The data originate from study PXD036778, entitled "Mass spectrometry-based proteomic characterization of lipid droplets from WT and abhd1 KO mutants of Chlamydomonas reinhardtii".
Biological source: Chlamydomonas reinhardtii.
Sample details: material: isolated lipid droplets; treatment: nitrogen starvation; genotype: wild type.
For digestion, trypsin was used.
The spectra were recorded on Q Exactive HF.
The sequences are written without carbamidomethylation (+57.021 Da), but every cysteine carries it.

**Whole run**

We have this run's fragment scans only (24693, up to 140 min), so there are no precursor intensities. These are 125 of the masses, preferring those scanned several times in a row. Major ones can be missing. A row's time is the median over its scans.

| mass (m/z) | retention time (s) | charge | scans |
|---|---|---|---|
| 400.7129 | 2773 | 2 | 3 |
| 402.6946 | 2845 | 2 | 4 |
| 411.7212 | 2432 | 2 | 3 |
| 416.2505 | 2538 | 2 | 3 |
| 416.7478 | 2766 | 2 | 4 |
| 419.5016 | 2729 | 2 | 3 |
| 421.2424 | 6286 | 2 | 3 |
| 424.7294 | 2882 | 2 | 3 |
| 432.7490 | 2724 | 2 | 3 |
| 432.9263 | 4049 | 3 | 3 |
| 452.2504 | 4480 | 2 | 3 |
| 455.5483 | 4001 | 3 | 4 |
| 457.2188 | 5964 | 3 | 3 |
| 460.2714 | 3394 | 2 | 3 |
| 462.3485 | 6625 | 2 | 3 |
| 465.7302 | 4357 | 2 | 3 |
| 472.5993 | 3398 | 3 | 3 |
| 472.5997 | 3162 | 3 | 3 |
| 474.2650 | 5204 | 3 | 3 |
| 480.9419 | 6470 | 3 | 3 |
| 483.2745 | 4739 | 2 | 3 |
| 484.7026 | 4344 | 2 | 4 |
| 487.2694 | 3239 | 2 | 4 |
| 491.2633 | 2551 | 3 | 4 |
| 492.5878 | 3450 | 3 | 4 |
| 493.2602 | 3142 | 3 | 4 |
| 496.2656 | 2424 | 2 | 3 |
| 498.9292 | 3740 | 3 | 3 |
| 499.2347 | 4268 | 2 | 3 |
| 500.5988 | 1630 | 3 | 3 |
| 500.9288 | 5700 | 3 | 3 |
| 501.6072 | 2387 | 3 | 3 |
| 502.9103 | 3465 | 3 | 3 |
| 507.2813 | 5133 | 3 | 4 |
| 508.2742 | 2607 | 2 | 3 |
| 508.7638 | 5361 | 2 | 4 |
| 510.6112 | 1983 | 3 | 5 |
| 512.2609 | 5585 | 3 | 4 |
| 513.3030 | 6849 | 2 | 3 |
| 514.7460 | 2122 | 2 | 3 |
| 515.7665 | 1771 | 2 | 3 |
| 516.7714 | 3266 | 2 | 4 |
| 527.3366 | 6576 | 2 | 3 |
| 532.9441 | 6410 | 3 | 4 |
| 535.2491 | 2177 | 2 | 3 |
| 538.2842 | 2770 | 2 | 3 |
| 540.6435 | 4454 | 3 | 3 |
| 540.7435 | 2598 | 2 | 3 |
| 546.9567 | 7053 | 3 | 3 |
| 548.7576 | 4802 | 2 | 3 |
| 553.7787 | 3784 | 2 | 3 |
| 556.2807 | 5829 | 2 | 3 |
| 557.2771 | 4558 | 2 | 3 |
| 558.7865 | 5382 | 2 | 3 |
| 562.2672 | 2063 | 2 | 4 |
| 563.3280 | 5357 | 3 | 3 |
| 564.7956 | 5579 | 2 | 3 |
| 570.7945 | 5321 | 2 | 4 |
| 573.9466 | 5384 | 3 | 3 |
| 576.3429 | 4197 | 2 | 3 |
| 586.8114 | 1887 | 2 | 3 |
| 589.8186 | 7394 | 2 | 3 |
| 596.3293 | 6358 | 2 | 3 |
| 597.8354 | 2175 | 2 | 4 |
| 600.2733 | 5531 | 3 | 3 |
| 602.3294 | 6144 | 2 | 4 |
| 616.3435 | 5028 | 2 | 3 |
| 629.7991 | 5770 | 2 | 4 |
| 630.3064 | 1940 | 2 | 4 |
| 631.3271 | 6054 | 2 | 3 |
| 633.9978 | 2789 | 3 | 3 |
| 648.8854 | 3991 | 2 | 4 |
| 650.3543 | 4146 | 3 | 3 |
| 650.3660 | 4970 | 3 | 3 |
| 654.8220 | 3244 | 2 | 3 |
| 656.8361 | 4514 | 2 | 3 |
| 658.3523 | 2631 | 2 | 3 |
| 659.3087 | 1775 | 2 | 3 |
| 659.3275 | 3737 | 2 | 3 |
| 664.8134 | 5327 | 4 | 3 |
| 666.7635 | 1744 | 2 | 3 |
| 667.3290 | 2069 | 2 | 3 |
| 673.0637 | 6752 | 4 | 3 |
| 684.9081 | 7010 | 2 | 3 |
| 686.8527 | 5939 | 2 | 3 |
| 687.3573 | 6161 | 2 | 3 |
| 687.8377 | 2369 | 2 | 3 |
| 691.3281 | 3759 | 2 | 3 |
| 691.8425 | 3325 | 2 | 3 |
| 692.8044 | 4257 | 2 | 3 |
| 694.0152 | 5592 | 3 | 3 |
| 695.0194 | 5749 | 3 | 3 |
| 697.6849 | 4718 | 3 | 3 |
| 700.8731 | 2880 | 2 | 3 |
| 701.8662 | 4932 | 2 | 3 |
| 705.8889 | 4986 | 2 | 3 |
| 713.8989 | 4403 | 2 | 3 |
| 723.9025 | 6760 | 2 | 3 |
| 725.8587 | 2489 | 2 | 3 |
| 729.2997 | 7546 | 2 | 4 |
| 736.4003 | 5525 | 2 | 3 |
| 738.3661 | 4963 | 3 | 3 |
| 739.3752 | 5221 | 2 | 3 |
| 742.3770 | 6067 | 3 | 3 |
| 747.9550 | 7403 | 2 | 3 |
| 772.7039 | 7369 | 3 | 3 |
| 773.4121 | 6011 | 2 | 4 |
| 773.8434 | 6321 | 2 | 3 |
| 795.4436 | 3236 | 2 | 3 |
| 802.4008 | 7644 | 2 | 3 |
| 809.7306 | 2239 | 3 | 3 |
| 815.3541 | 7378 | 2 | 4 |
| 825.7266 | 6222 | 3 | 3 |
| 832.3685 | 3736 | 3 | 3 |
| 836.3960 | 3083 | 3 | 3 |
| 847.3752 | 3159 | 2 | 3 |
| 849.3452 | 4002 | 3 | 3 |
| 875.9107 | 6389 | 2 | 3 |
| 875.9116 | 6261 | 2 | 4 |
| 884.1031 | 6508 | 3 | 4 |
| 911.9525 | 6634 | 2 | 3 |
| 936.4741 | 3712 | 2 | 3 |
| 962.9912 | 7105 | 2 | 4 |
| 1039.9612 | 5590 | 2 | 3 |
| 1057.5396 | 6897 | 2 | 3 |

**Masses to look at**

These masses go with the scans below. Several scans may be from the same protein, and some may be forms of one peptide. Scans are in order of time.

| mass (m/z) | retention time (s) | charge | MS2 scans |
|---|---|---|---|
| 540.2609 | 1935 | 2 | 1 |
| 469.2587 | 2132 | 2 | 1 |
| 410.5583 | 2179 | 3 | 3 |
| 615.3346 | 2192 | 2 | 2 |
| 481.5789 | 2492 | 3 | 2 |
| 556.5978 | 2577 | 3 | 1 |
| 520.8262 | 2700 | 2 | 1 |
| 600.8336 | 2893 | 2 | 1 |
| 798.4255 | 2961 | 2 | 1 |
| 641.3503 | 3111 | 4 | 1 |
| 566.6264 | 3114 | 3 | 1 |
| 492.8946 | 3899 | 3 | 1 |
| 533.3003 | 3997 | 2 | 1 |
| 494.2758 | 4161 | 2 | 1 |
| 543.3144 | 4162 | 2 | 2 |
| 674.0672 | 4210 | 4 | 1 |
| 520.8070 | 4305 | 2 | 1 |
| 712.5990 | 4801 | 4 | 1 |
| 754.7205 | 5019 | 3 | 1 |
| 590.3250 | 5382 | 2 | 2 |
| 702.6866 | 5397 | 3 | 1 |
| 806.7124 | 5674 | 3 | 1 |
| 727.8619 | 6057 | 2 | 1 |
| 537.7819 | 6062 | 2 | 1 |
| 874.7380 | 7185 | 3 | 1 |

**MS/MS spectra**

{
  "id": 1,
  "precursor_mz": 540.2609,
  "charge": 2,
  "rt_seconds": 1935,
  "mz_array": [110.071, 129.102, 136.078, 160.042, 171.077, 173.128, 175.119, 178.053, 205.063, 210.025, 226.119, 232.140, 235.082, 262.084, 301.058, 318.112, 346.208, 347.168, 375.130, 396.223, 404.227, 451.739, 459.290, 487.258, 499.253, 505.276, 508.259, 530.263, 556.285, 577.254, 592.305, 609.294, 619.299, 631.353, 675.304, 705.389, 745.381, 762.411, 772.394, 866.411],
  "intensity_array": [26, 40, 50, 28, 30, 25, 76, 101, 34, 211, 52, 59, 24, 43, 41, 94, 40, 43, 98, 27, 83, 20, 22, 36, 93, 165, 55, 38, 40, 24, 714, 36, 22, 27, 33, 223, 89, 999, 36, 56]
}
Best hit: [Acetyl]-AGM[Oxidation]GLSTGTAR - 99%
Fragment annotation: 171.08 -> b2, 175.12 -> y1, 205.06 -> int. GM[Oxidation], 262.08 -> int. GM[Oxidation]G, 318.11 -> b3, 375.13 -> b4, 404.23 -> y4, 487.26 -> y5-H2O, 505.28 -> y5, 508.26 -> p-CH4SO 2+, 592.31 -> y6, 705.39 -> y7, 745.38 -> y8-NH3, 762.41 -> y8

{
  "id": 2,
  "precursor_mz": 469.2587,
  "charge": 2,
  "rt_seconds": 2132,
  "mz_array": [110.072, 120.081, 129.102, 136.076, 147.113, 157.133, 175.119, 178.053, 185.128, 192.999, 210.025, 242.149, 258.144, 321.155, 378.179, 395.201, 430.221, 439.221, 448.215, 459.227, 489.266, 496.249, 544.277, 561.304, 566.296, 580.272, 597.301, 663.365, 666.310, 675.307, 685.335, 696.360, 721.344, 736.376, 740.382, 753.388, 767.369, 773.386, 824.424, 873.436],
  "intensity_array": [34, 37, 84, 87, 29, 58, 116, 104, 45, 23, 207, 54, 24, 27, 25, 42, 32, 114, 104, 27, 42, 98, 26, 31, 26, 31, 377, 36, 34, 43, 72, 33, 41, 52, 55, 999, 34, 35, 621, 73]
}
Best hit: LAGVTTGYR - 99%
Fragment annotation: 136.08 -> imm. Y, 157.13 -> a2, 175.12 -> y1, 185.13 -> b2, 242.15 -> b3, 258.14 -> int. GVT, 321.16 -> y2-NH3, 378.18 -> y3-NH3, 395.20 -> y3, 496.25 -> y4, 580.27 -> y5-NH3, 597.30 -> y5, 696.36 -> y6, 753.39 -> y7, 824.42 -> y8

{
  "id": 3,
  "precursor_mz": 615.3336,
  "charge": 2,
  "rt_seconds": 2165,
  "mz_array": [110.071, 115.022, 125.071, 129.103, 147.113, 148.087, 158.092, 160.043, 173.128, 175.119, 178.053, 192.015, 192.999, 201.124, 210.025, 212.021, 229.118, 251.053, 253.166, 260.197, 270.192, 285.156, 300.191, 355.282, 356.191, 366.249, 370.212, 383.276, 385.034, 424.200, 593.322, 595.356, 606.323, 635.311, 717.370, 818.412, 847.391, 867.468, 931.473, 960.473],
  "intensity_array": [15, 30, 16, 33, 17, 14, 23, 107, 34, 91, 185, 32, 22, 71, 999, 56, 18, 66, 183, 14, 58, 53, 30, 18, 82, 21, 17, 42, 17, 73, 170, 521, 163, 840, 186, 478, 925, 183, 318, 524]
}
Best hit: LRLPDGTNTSR - 99%
Fragment annotation: 158.09 -> y1-NH3, 175.12 -> y1, 253.17 -> b2-NH3, 270.19 -> b2, 355.28 -> a3, 366.25 -> b3-NH3, 383.28 -> b3, 424.20 -> y8 2+, 595.36 -> b5, 606.32 -> p-H2O 2+, 635.31 -> y6, 847.39 -> y8, 867.47 -> b8, 960.47 -> y9

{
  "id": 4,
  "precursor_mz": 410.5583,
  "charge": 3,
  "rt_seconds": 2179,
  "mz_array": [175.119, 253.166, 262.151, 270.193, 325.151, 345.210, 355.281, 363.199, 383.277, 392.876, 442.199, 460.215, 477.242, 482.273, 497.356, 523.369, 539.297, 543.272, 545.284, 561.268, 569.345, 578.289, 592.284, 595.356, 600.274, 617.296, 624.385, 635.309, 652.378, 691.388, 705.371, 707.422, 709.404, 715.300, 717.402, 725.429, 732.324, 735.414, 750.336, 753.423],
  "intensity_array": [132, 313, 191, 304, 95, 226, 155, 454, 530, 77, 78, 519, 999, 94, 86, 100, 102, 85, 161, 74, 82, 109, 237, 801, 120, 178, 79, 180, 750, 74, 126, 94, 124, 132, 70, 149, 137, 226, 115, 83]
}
Same neutral mass as scan 3, at another charge and at about the same time. The peaks in common include scan 3's b2, b3, b5, y1 and y6.
Best hit: LRLPDGTNTSR - 99%
Fragment annotation: 175.12 -> y1, 253.17 -> b2-NH3, 262.15 -> y2, 270.19 -> b2, 355.28 -> a3, 363.20 -> y3, 383.28 -> b3, 460.22 -> y4-NH3, 477.24 -> y4, 482.27 -> int. RLPD, 561.27 -> y5-NH3, 578.29 -> y5, 595.36 -> b5, 617.30 -> y6-H2O, 624.39 -> a6, 635.31 -> y6, 652.38 -> b6, 725.43 -> a7, 732.32 -> y7-H2O, 735.41 -> b7-H2O, 750.34 -> y7, 753.42 -> b7

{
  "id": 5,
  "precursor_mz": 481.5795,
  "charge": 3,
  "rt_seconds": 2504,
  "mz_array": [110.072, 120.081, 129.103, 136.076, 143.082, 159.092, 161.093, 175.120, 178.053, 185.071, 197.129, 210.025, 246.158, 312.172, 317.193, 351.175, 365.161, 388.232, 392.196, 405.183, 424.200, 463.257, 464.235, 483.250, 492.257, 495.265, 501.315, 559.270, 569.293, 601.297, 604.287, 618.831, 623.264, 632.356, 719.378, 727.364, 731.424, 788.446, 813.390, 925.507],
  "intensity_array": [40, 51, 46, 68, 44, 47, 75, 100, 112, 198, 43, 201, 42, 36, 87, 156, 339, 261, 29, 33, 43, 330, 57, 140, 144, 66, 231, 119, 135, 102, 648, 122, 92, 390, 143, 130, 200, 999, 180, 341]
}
Best hit: AAVM[Oxidation]EHGVMLAAAR - 99%
Fragment annotation: 110.07 -> imm. H, 143.08 -> b2, 175.12 -> y1, 246.16 -> y2, 317.19 -> y3, 388.23 -> y4, 463.26 -> y9 2+, 501.32 -> y5, 569.29 -> y11-CH4SO 2+, 601.30 -> y11 2+, 632.36 -> y6, 731.42 -> y7, 788.45 -> y8, 925.51 -> y9

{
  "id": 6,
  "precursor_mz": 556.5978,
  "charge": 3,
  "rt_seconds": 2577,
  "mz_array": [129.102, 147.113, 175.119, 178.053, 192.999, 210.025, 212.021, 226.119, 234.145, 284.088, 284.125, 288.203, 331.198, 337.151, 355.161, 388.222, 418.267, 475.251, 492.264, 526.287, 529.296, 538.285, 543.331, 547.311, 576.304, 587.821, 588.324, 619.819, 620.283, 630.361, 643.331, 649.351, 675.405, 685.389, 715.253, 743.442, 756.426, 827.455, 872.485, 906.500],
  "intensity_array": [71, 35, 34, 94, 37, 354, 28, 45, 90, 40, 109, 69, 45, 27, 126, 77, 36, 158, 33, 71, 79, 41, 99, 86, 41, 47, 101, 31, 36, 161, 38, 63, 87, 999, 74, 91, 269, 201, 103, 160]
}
Best hit: QGDESTDM[Oxidation]IKEAISK - 90%
Fragment annotation: 129.10 -> y1-H2O, 147.11 -> y1, 234.15 -> y2, 284.09 -> b3-NH3, 418.27 -> y4, 529.30 -> y5-H2O, 547.31 -> y5, 576.30 -> y10 2+, 587.82 -> y11-CH4SO 2+, 619.82 -> y11 2+, 675.41 -> y6, 715.25 -> b7-H2O

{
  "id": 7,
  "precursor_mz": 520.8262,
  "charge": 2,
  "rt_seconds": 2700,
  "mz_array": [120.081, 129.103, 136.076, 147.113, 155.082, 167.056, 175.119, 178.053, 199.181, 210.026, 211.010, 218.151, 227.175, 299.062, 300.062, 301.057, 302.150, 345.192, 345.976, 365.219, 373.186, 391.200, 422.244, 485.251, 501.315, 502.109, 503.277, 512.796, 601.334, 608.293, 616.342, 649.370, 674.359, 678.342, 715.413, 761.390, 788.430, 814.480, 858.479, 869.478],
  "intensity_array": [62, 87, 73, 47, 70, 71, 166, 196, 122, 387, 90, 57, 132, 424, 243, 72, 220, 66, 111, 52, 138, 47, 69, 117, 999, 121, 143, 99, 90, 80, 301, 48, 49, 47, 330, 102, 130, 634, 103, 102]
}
Best hit: LLVVDPTKR - 99%
Fragment annotation: 175.12 -> y1, 199.18 -> a2, 227.18 -> b2, 501.32 -> y4, 616.34 -> y5, 715.41 -> y6, 814.48 -> y7

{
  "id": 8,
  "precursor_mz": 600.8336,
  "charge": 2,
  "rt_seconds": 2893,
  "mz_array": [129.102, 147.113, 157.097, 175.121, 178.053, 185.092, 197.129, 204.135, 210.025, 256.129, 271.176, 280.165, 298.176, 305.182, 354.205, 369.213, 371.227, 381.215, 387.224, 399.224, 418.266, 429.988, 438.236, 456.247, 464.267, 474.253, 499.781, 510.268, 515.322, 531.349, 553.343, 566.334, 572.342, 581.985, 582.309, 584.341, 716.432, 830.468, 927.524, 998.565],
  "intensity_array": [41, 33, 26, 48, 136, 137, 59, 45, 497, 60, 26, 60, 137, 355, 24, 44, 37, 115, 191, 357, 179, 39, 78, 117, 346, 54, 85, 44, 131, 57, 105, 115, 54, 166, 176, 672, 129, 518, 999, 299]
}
Best hit: TTAPNNAIASLK - 99%
Fragment annotation: 129.10 -> y1-H2O, 147.11 -> y1, 185.09 -> b2-H2O, 256.13 -> b3-H2O, 418.27 -> y4, 464.27 -> y9 2+, 499.78 -> y10 2+, 510.27 -> int. PNNAI, 531.35 -> y5, 716.43 -> y7, 830.47 -> y8, 927.52 -> y9, 998.57 -> y10

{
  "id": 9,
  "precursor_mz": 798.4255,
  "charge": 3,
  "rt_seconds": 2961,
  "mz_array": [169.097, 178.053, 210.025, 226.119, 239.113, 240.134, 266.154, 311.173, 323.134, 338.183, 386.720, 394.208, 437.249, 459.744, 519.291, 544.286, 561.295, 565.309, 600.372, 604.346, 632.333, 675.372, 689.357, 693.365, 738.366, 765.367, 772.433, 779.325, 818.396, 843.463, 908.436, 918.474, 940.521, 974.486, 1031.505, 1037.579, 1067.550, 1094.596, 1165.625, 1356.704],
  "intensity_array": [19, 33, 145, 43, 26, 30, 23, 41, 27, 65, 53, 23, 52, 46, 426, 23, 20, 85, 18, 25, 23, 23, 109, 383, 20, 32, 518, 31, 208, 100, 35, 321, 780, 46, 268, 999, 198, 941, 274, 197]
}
Best hit: THVVQQPQPAAAAGPPAPAAAVSTR - 99%
Fragment annotation: 169.10 -> int. PA, 226.12 -> int. QP, 239.11 -> b2, 240.13 -> int. PAA, 311.17 -> int. PAAA, 338.18 -> b3, 386.72 -> y8 2+, 394.21 -> int. PQPA, 437.25 -> b4, 459.74 -> b8 2+, 519.29 -> y11 2+, 565.31 -> b5, 604.35 -> y6, 675.37 -> y7, 693.37 -> b6, 772.43 -> y8, 843.46 -> y9, 918.47 -> b8, 940.52 -> y10, 1037.58 -> y11, 1094.60 -> y12, 1165.63 -> y13, 1356.70 -> b14

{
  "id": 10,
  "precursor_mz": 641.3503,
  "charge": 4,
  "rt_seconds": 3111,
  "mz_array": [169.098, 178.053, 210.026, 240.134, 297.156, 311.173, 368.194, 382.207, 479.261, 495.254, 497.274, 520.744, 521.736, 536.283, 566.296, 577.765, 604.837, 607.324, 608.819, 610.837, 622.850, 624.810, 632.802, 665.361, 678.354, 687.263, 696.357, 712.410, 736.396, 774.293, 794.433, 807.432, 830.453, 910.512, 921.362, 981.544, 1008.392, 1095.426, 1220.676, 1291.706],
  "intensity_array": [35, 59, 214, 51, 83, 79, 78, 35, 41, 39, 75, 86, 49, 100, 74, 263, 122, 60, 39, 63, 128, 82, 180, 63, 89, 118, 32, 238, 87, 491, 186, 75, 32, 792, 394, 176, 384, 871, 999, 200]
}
Best hit: VAAPSAPAAAPAPAQAPAAAPTPARPGSK - 90%
Fragment annotation: 169.10 -> int. AP, 240.13 -> int. AAP, 297.16 -> int. PAQ, 311.17 -> int. APAA, 368.19 -> int. APAQ, 479.26 -> b6-H2O, 495.25 -> int. PSAPAA, 497.27 -> b6, 536.28 -> int. PAPAQA, 610.84 -> y13 2+, 665.36 -> b8, 712.41 -> y7, 736.40 -> b9, 794.43 -> y17 2+, 807.43 -> b10, 910.51 -> y9, 981.54 -> y10, 1220.68 -> y13, 1291.71 -> y14

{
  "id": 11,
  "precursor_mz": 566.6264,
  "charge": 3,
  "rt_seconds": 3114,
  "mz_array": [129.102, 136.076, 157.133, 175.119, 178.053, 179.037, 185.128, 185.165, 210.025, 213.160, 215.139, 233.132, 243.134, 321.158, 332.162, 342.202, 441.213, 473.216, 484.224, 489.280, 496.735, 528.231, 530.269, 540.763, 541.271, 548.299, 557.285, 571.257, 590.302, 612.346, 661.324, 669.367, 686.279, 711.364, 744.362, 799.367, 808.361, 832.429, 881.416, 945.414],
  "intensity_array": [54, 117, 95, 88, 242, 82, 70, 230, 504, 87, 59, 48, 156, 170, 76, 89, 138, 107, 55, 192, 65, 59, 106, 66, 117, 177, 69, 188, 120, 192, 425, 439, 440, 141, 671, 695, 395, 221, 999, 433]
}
Best hit: LVLEVAQHM[Oxidation]GDNTVR - 90%
Fragment annotation: 175.12 -> y1, 185.17 -> a2, 213.16 -> b2, 342.20 -> int. VLE, 441.21 -> y8-CH4SO 2+, 473.22 -> y8 2+, 489.28 -> y4, 528.23 -> y9-H2O 2+, 661.32 -> y6, 744.36 -> y7-CH4SO, 808.36 -> y7, 945.41 -> y8

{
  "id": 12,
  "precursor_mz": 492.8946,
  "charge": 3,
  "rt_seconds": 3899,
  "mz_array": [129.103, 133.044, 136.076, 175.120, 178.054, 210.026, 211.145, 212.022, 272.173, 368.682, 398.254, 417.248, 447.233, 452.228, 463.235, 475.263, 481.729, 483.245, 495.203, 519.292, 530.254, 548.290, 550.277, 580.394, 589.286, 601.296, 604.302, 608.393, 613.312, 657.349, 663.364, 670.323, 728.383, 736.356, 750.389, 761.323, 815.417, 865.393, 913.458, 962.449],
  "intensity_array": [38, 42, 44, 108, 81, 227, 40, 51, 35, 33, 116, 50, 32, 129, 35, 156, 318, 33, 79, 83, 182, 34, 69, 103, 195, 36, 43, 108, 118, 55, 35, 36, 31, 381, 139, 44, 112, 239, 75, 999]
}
Best hit: SGLCPPEFHYNR - 99%
Fragment annotation: 133.04 -> imm. C(cam), 136.08 -> imm. Y, 175.12 -> y1, 368.68 -> y5 2+, 452.23 -> y3, 481.73 -> y7 2+, 530.25 -> y8 2+, 589.29 -> y4, 736.36 -> y5, 865.39 -> y6, 962.45 -> y7

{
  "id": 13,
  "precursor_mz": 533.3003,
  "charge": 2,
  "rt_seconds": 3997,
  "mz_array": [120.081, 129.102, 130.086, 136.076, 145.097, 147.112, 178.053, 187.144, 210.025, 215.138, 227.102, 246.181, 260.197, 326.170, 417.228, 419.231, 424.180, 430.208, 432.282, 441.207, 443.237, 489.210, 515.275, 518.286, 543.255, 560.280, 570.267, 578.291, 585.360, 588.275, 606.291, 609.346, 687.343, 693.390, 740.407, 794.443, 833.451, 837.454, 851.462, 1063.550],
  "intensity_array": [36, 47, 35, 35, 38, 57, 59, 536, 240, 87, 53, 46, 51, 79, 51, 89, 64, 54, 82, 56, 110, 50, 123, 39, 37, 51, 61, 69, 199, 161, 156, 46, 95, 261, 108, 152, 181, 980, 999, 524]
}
Best hit: TLGTGGFSVVK - 99%
Fragment annotation: 120.08 -> imm. F, 129.10 -> y1-H2O, 130.09 -> y1-NH3, 147.11 -> y1, 187.14 -> a2, 215.14 -> b2, 246.18 -> y2, 417.23 -> y9-H2O 2+, 432.28 -> y4, 693.39 -> y7, 794.44 -> y8, 833.45 -> y9-H2O, 851.46 -> y9

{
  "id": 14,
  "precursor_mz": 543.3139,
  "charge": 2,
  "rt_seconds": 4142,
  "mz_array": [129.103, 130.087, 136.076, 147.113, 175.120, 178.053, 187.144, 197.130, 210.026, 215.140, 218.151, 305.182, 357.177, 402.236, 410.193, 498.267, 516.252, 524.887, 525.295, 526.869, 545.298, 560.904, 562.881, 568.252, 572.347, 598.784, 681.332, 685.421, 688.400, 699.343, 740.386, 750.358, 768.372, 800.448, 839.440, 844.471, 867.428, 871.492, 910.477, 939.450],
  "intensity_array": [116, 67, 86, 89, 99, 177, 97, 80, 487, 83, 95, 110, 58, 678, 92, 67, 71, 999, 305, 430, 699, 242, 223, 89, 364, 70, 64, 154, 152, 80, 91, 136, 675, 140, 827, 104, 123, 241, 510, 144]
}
Best hit: LTADIGLPSAK - 99%
Fragment annotation: 129.10 -> y1-H2O, 130.09 -> y1-NH3, 147.11 -> y1, 187.14 -> a2, 197.13 -> b2-H2O, 215.14 -> b2, 218.15 -> y2, 305.18 -> y3, 357.18 -> int. ADIG, 402.24 -> y4, 572.35 -> y6, 685.42 -> y7, 800.45 -> y8, 871.49 -> y9

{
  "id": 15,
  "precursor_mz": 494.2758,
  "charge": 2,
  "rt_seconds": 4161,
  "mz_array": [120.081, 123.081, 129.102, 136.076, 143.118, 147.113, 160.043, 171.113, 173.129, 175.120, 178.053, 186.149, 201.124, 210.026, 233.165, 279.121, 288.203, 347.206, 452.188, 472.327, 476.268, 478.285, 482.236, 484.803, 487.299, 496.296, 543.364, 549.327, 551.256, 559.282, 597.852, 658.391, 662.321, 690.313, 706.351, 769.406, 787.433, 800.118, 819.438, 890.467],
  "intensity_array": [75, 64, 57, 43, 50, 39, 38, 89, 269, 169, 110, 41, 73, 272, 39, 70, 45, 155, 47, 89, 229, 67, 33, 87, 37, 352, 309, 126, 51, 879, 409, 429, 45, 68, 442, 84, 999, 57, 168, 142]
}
Best hit: SLEDAALLR - 99%
Fragment annotation: 173.13 -> a2, 175.12 -> y1, 201.12 -> b2, 288.20 -> y2, 472.33 -> y4, 543.36 -> y5, 658.39 -> y6, 787.43 -> y7

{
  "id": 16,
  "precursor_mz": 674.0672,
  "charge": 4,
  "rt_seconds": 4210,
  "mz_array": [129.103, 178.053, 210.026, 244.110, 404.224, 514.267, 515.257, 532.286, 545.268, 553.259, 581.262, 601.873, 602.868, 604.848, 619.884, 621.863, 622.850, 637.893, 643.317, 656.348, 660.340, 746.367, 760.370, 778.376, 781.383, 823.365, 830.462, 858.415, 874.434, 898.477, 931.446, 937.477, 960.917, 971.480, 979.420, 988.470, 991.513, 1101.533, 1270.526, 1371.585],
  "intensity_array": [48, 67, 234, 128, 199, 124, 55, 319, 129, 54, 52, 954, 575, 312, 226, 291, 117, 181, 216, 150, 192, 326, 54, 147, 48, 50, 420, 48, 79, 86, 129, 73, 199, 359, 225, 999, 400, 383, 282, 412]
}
Best hit: SRTEAESW[Dioxidation]YQTKYEELQQTAGR - 40%
Fragment annotation: 404.22 -> y4, 514.27 -> y5-H2O, 515.26 -> y5-NH3, 532.29 -> y5, 545.27 -> b5, 643.32 -> y6-NH3, 660.34 -> y6, 823.37 -> b13-NH3 2+, 960.92 -> b15 2+, 979.42 -> b8, 1270.53 -> b10, 1371.59 -> b11

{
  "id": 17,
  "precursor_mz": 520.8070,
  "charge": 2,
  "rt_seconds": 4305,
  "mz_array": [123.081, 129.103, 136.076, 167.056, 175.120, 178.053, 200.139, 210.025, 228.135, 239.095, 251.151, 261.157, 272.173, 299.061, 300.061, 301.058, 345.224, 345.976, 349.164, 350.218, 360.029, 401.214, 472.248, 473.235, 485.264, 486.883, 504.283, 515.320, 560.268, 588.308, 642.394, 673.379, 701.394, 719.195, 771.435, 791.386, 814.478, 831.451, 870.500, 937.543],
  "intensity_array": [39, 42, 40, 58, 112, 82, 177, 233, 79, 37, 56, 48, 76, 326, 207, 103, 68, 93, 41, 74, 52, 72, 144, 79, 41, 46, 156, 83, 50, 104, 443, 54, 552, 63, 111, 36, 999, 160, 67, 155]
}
Best hit: GLVEPLSVAR - 90%
Fragment annotation: 175.12 -> y1, 345.22 -> y3, 642.39 -> y6, 771.44 -> y7, 870.50 -> y8

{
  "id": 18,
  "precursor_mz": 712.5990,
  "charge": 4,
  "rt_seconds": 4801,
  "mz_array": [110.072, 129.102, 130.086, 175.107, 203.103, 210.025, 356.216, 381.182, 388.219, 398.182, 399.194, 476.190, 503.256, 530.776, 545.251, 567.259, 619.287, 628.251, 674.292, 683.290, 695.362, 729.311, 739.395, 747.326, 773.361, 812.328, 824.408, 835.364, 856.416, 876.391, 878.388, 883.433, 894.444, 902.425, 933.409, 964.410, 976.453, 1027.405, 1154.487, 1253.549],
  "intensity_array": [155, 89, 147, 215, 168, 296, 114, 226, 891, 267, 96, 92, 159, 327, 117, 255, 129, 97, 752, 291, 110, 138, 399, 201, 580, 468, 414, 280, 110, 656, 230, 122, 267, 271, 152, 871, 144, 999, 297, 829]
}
Best hit: [Acetyl]-AAPVKAEDVHFVGAAAQQHNNFDPSGK - 60%
Fragment annotation: 110.07 -> imm. H, 129.10 -> y1-H2O, 130.09 -> y1-NH3, 388.22 -> y4, 530.78 -> b10 2+, 695.36 -> b20 3+, 747.33 -> y7-NH3, 824.41 -> b8, 878.39 -> y8, 894.44 -> y17 2+, 1253.55 -> y11-H2O

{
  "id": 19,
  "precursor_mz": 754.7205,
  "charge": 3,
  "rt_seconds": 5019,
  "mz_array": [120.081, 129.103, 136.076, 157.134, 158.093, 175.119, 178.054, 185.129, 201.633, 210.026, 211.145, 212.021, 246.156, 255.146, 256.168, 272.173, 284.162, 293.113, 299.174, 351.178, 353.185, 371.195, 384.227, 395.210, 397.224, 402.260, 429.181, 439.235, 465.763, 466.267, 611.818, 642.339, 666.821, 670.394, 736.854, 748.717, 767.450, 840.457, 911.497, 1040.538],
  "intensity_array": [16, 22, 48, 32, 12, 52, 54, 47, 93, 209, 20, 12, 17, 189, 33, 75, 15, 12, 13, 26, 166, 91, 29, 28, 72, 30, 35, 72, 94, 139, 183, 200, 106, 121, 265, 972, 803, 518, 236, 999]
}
Best hit: RLVVEQDAEYEASLAADRAR - 90%
Fragment annotation: 136.08 -> imm. Y, 157.13 -> int. LA-CO, 158.09 -> y1-NH3, 175.12 -> y1, 185.13 -> int. LA, 201.63 -> y3 2+, 246.16 -> y2, 256.17 -> int. LAA, 293.11 -> int. EY, 371.20 -> int. LAAD, 402.26 -> y3, 465.76 -> y9 2+, 611.82 -> y11 2+, 642.34 -> y6-NH3, 666.82 -> b11 2+, 736.85 -> b13-H2O 2+, 748.72 -> p-H2O 3+, 840.46 -> b7, 911.50 -> b8, 1040.54 -> b9

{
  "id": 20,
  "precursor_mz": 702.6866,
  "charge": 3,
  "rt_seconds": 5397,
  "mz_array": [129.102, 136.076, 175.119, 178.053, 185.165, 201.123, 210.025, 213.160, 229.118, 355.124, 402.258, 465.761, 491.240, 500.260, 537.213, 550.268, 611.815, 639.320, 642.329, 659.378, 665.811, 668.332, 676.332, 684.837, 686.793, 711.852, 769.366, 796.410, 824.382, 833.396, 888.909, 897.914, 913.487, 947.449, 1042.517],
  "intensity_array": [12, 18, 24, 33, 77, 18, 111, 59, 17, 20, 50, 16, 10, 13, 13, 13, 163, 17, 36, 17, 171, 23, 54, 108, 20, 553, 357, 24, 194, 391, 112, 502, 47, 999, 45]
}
Relative to scan 19, the neutral mass is about 156.10 Da lighter. Recurring here: scan 19's y1, y3, y9 2+ and y11 2+.
Best hit: LVVEQDAEYEASLAADRAR - 99%
Fragment annotation: 136.08 -> imm. Y, 175.12 -> y1, 185.17 -> a2, 201.12 -> int. SL, 213.16 -> b2, 229.12 -> int. VE, 402.26 -> y3, 465.76 -> y9 2+, 500.26 -> y4-NH3, 611.82 -> y11 2+, 642.33 -> y6-NH3, 676.33 -> y12 2+, 711.85 -> y13 2+, 769.37 -> y14 2+, 824.38 -> y15-H2O 2+, 833.40 -> y15 2+, 888.91 -> y16-H2O 2+, 897.91 -> y16 2+, 913.49 -> y9-NH3, 947.45 -> y17 2+, 1042.52 -> y10-NH3

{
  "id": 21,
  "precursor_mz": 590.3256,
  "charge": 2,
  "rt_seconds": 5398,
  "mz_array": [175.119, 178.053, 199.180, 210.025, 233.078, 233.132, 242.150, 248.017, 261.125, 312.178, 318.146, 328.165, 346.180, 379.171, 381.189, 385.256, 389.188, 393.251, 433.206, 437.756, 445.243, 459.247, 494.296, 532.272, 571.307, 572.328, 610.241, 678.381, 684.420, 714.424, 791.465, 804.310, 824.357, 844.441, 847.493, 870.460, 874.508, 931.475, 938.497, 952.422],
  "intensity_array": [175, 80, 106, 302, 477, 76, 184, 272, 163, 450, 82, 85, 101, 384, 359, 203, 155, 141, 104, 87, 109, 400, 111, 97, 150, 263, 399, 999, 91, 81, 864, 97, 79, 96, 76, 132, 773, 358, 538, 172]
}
Best hit: AGIM[Oxidation]LSPTFVK - 99%
Fragment annotation: 242.15 -> b3, 318.15 -> int. GIM[Oxidation], 389.19 -> b4, 393.25 -> y3, 433.21 -> int. SPTF, 445.24 -> int. PTFV, 494.30 -> y4, 678.38 -> y6, 791.47 -> y7, 938.50 -> y8

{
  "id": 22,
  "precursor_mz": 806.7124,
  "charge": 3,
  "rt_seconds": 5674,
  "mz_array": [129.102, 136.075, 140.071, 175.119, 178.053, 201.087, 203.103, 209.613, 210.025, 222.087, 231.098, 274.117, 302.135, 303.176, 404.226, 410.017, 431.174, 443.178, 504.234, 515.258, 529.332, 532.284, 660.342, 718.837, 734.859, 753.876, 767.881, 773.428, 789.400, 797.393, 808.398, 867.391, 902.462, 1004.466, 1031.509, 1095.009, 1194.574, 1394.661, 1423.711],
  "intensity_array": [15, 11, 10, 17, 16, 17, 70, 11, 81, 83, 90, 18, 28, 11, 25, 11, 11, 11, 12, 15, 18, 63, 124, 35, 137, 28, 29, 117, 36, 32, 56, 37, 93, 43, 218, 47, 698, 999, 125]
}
Best hit: TEAESWYQTKYEELQQTAGR - 99%
Fragment annotation: 136.08 -> imm. Y, 175.12 -> y1, 201.09 -> int. EA, 203.10 -> a2, 231.10 -> b2, 274.12 -> int. SW, 302.14 -> b3, 303.18 -> y3, 404.23 -> y4, 431.17 -> b4, 515.26 -> y5-NH3, 532.28 -> y5, 660.34 -> y6, 767.88 -> y13-NH3 2+, 773.43 -> y7, 902.46 -> y8, 1031.51 -> y9, 1194.57 -> y10, 1423.71 -> y12

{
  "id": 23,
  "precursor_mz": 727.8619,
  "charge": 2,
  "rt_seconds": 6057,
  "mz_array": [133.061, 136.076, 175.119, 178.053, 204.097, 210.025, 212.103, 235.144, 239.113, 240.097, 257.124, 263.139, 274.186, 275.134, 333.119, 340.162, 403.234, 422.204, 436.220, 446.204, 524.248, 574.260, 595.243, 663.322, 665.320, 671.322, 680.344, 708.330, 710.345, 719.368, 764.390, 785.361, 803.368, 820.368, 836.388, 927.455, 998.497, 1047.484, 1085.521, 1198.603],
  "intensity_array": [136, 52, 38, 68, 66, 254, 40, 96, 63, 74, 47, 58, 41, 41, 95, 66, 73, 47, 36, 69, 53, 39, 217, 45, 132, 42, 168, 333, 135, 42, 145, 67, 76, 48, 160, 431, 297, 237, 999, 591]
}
Best hit: QQISAYVFDEVR - 90%
Fragment annotation: 136.08 -> imm. Y, 175.12 -> y1, 235.14 -> int. YV-CO, 239.11 -> b2-H2O, 240.10 -> b2-NH3, 257.12 -> b2, 263.14 -> int. YV, 274.19 -> y2, 403.23 -> y3, 665.32 -> y5, 764.39 -> y6, 927.46 -> y7, 998.50 -> y8, 1085.52 -> y9, 1198.60 -> y10

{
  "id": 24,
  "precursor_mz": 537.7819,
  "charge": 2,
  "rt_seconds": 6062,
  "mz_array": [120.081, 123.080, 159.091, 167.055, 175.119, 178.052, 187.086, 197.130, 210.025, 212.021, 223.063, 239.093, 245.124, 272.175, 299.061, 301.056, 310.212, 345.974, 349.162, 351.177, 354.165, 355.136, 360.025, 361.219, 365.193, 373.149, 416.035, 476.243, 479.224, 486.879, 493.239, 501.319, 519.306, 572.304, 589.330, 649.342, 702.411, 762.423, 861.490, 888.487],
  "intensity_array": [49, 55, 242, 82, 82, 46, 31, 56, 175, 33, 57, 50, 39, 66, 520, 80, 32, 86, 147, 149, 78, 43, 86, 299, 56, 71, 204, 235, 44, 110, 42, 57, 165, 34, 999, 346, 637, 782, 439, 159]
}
Best hit: ADWILDVSR - 99%
Fragment annotation: 159.09 -> imm. W, 175.12 -> y1, 245.12 -> y2-NH3, 355.14 -> b3-H2O, 361.22 -> y3, 373.15 -> b3, 476.24 -> y4, 572.30 -> y5-NH3, 589.33 -> y5, 702.41 -> y6, 888.49 -> y7

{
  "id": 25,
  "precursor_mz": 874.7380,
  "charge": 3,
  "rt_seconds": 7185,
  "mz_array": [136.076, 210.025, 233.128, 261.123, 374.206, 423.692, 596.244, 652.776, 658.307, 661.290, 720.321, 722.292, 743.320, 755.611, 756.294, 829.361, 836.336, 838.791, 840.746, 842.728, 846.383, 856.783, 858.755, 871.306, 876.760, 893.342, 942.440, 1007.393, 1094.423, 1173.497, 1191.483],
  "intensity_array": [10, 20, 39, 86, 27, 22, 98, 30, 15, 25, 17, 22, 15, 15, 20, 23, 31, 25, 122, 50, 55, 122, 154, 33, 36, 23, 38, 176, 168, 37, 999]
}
Best hit: SM[Oxidation]QNLANALVPYLPSGGGGGGGGDDSSK - 90%
Fragment annotation: 136.08 -> imm. Y, 233.13 -> int. PY-CO, 261.12 -> int. PY, 374.21 -> int. PYL, 596.24 -> y15 2+, 652.78 -> y16 2+, 661.29 -> b6, 722.29 -> y8, 829.36 -> b8-NH3, 836.34 -> y10, 846.38 -> b8, 893.34 -> y11, 942.44 -> b9-NH3, 1007.39 -> y13, 1094.42 -> y14, 1191.48 -> y15

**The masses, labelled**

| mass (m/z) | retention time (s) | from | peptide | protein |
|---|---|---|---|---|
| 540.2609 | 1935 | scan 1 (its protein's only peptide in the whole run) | [Acetyl]-AGM[Oxidation]GLSTGTAR | NADH dehydrogenase [ubiquinone] iron-sulfur protein 5 (Q6TH88) (rests on one peptide) |
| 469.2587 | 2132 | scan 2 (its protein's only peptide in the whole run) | LAGVTTGYR | Uncharacterized protein (A0A2K3DRI3) (rests on one peptide) |
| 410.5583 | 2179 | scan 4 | LRLPDGTNTSR | UBX domain-containing protein (A0A2K3DZI1) |
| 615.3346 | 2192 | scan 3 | LRLPDGTNTSR | UBX domain-containing protein (A0A2K3DZI1) |
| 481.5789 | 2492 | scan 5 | AAVM[Oxidation]EHGVMLAAAR | UBX domain-containing protein (A0A2K3DZI1) |
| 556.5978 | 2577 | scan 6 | QGDESTDM[Oxidation]IKEAISK | Uncharacterized protein (A8IVN6) |
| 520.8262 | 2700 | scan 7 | LLVVDPTKR | Gliding motility related CaM kinase (Q6V8K6) |
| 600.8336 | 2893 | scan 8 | TTAPNNAIASLK | Uncharacterized protein (A0A2K3CS95) |
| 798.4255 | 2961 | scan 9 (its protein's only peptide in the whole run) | THVVQQPQPAAAAGPPAPAAAVSTR | AB hydrolase-1 domain-containing protein (A0A2K3DB73) (rests on one peptide) |
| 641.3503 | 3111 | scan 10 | VAAPSAPAAAPAPAQAPAAAPTPARPGSK | Gliding motility related CaM kinase (Q6V8K6) |
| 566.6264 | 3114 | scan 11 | LVLEVAQHM[Oxidation]GDNTVR | ATP2 |
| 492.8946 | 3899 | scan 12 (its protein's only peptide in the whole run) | SGLCPPEFHYNR | Uncharacterized protein (A8J6N0) (rests on one peptide) |
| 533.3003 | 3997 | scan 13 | TLGTGGFSVVK | Gliding motility related CaM kinase (Q6V8K6) |
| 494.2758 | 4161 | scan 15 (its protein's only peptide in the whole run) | SLEDAALLR | IBR domain-containing protein (A0A2K3DT65) (rests on one peptide) |
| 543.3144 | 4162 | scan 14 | LTADIGLPSAK | Uncharacterized protein (A0A2K3CS95) |
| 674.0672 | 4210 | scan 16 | SRTEAESW[Dioxidation]YQTKYEELQQTAGR (only a guess) | KRT5 of Homo sapiens (or a close relative), a contaminant, if the peptide is right |
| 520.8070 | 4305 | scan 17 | GLVEPLSVAR | Uncharacterized protein (A0A2K3CS95) |
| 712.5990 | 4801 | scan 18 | [Acetyl]-AAPVKAEDVHFVGAAAQQHNNFDPSGK (uncertain) | Uncharacterized protein (A0A2K3E399), if the peptide is right |
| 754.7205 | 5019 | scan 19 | RLVVEQDAEYEASLAADRAR | UBX domain-containing protein (A0A2K3DZI1) |
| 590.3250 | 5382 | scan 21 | AGIM[Oxidation]LSPTFVK | GAPC |
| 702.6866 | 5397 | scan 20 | LVVEQDAEYEASLAADRAR | UBX domain-containing protein (A0A2K3DZI1) |
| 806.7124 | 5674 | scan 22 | TEAESWYQTKYEELQQTAGR | KRT5 of Homo sapiens (or a close relative), a contaminant |
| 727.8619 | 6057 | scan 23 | QQISAYVFDEVR | Band 7 domain-containing protein (A0A2K3CW89) |
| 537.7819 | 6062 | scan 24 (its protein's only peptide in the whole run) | ADWILDVSR | cax1 (rests on one peptide) |
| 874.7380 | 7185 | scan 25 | SM[Oxidation]QNLANALVPYLPSGGGGGGGGDDSSK | Uncharacterized protein (A0A2K3E399) |

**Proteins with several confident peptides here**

- Scans 3, 4, 5, 19 and 20: 4 peptides of UBX domain-containing protein (CHLRE_03g200100v5, A0A2K3DZI1). These scans cover residues 330-343, 354-373 and 443-453 of its 517 residues.
- Scans 7, 10 and 13: 3 peptides of Gliding motility related CaM kinase (CHLRE_16g665364v5, Q6V8K6). These scans cover residues 147-175, 191-201 and 430-438 of its 465 residues.
- Scans 8, 14 and 17: 3 peptides of Uncharacterized protein (CHLRE_16g696000v5, A0A2K3CS95). These scans cover residues 171-182, 209-218 and 1087-1097 of its 1493 residues.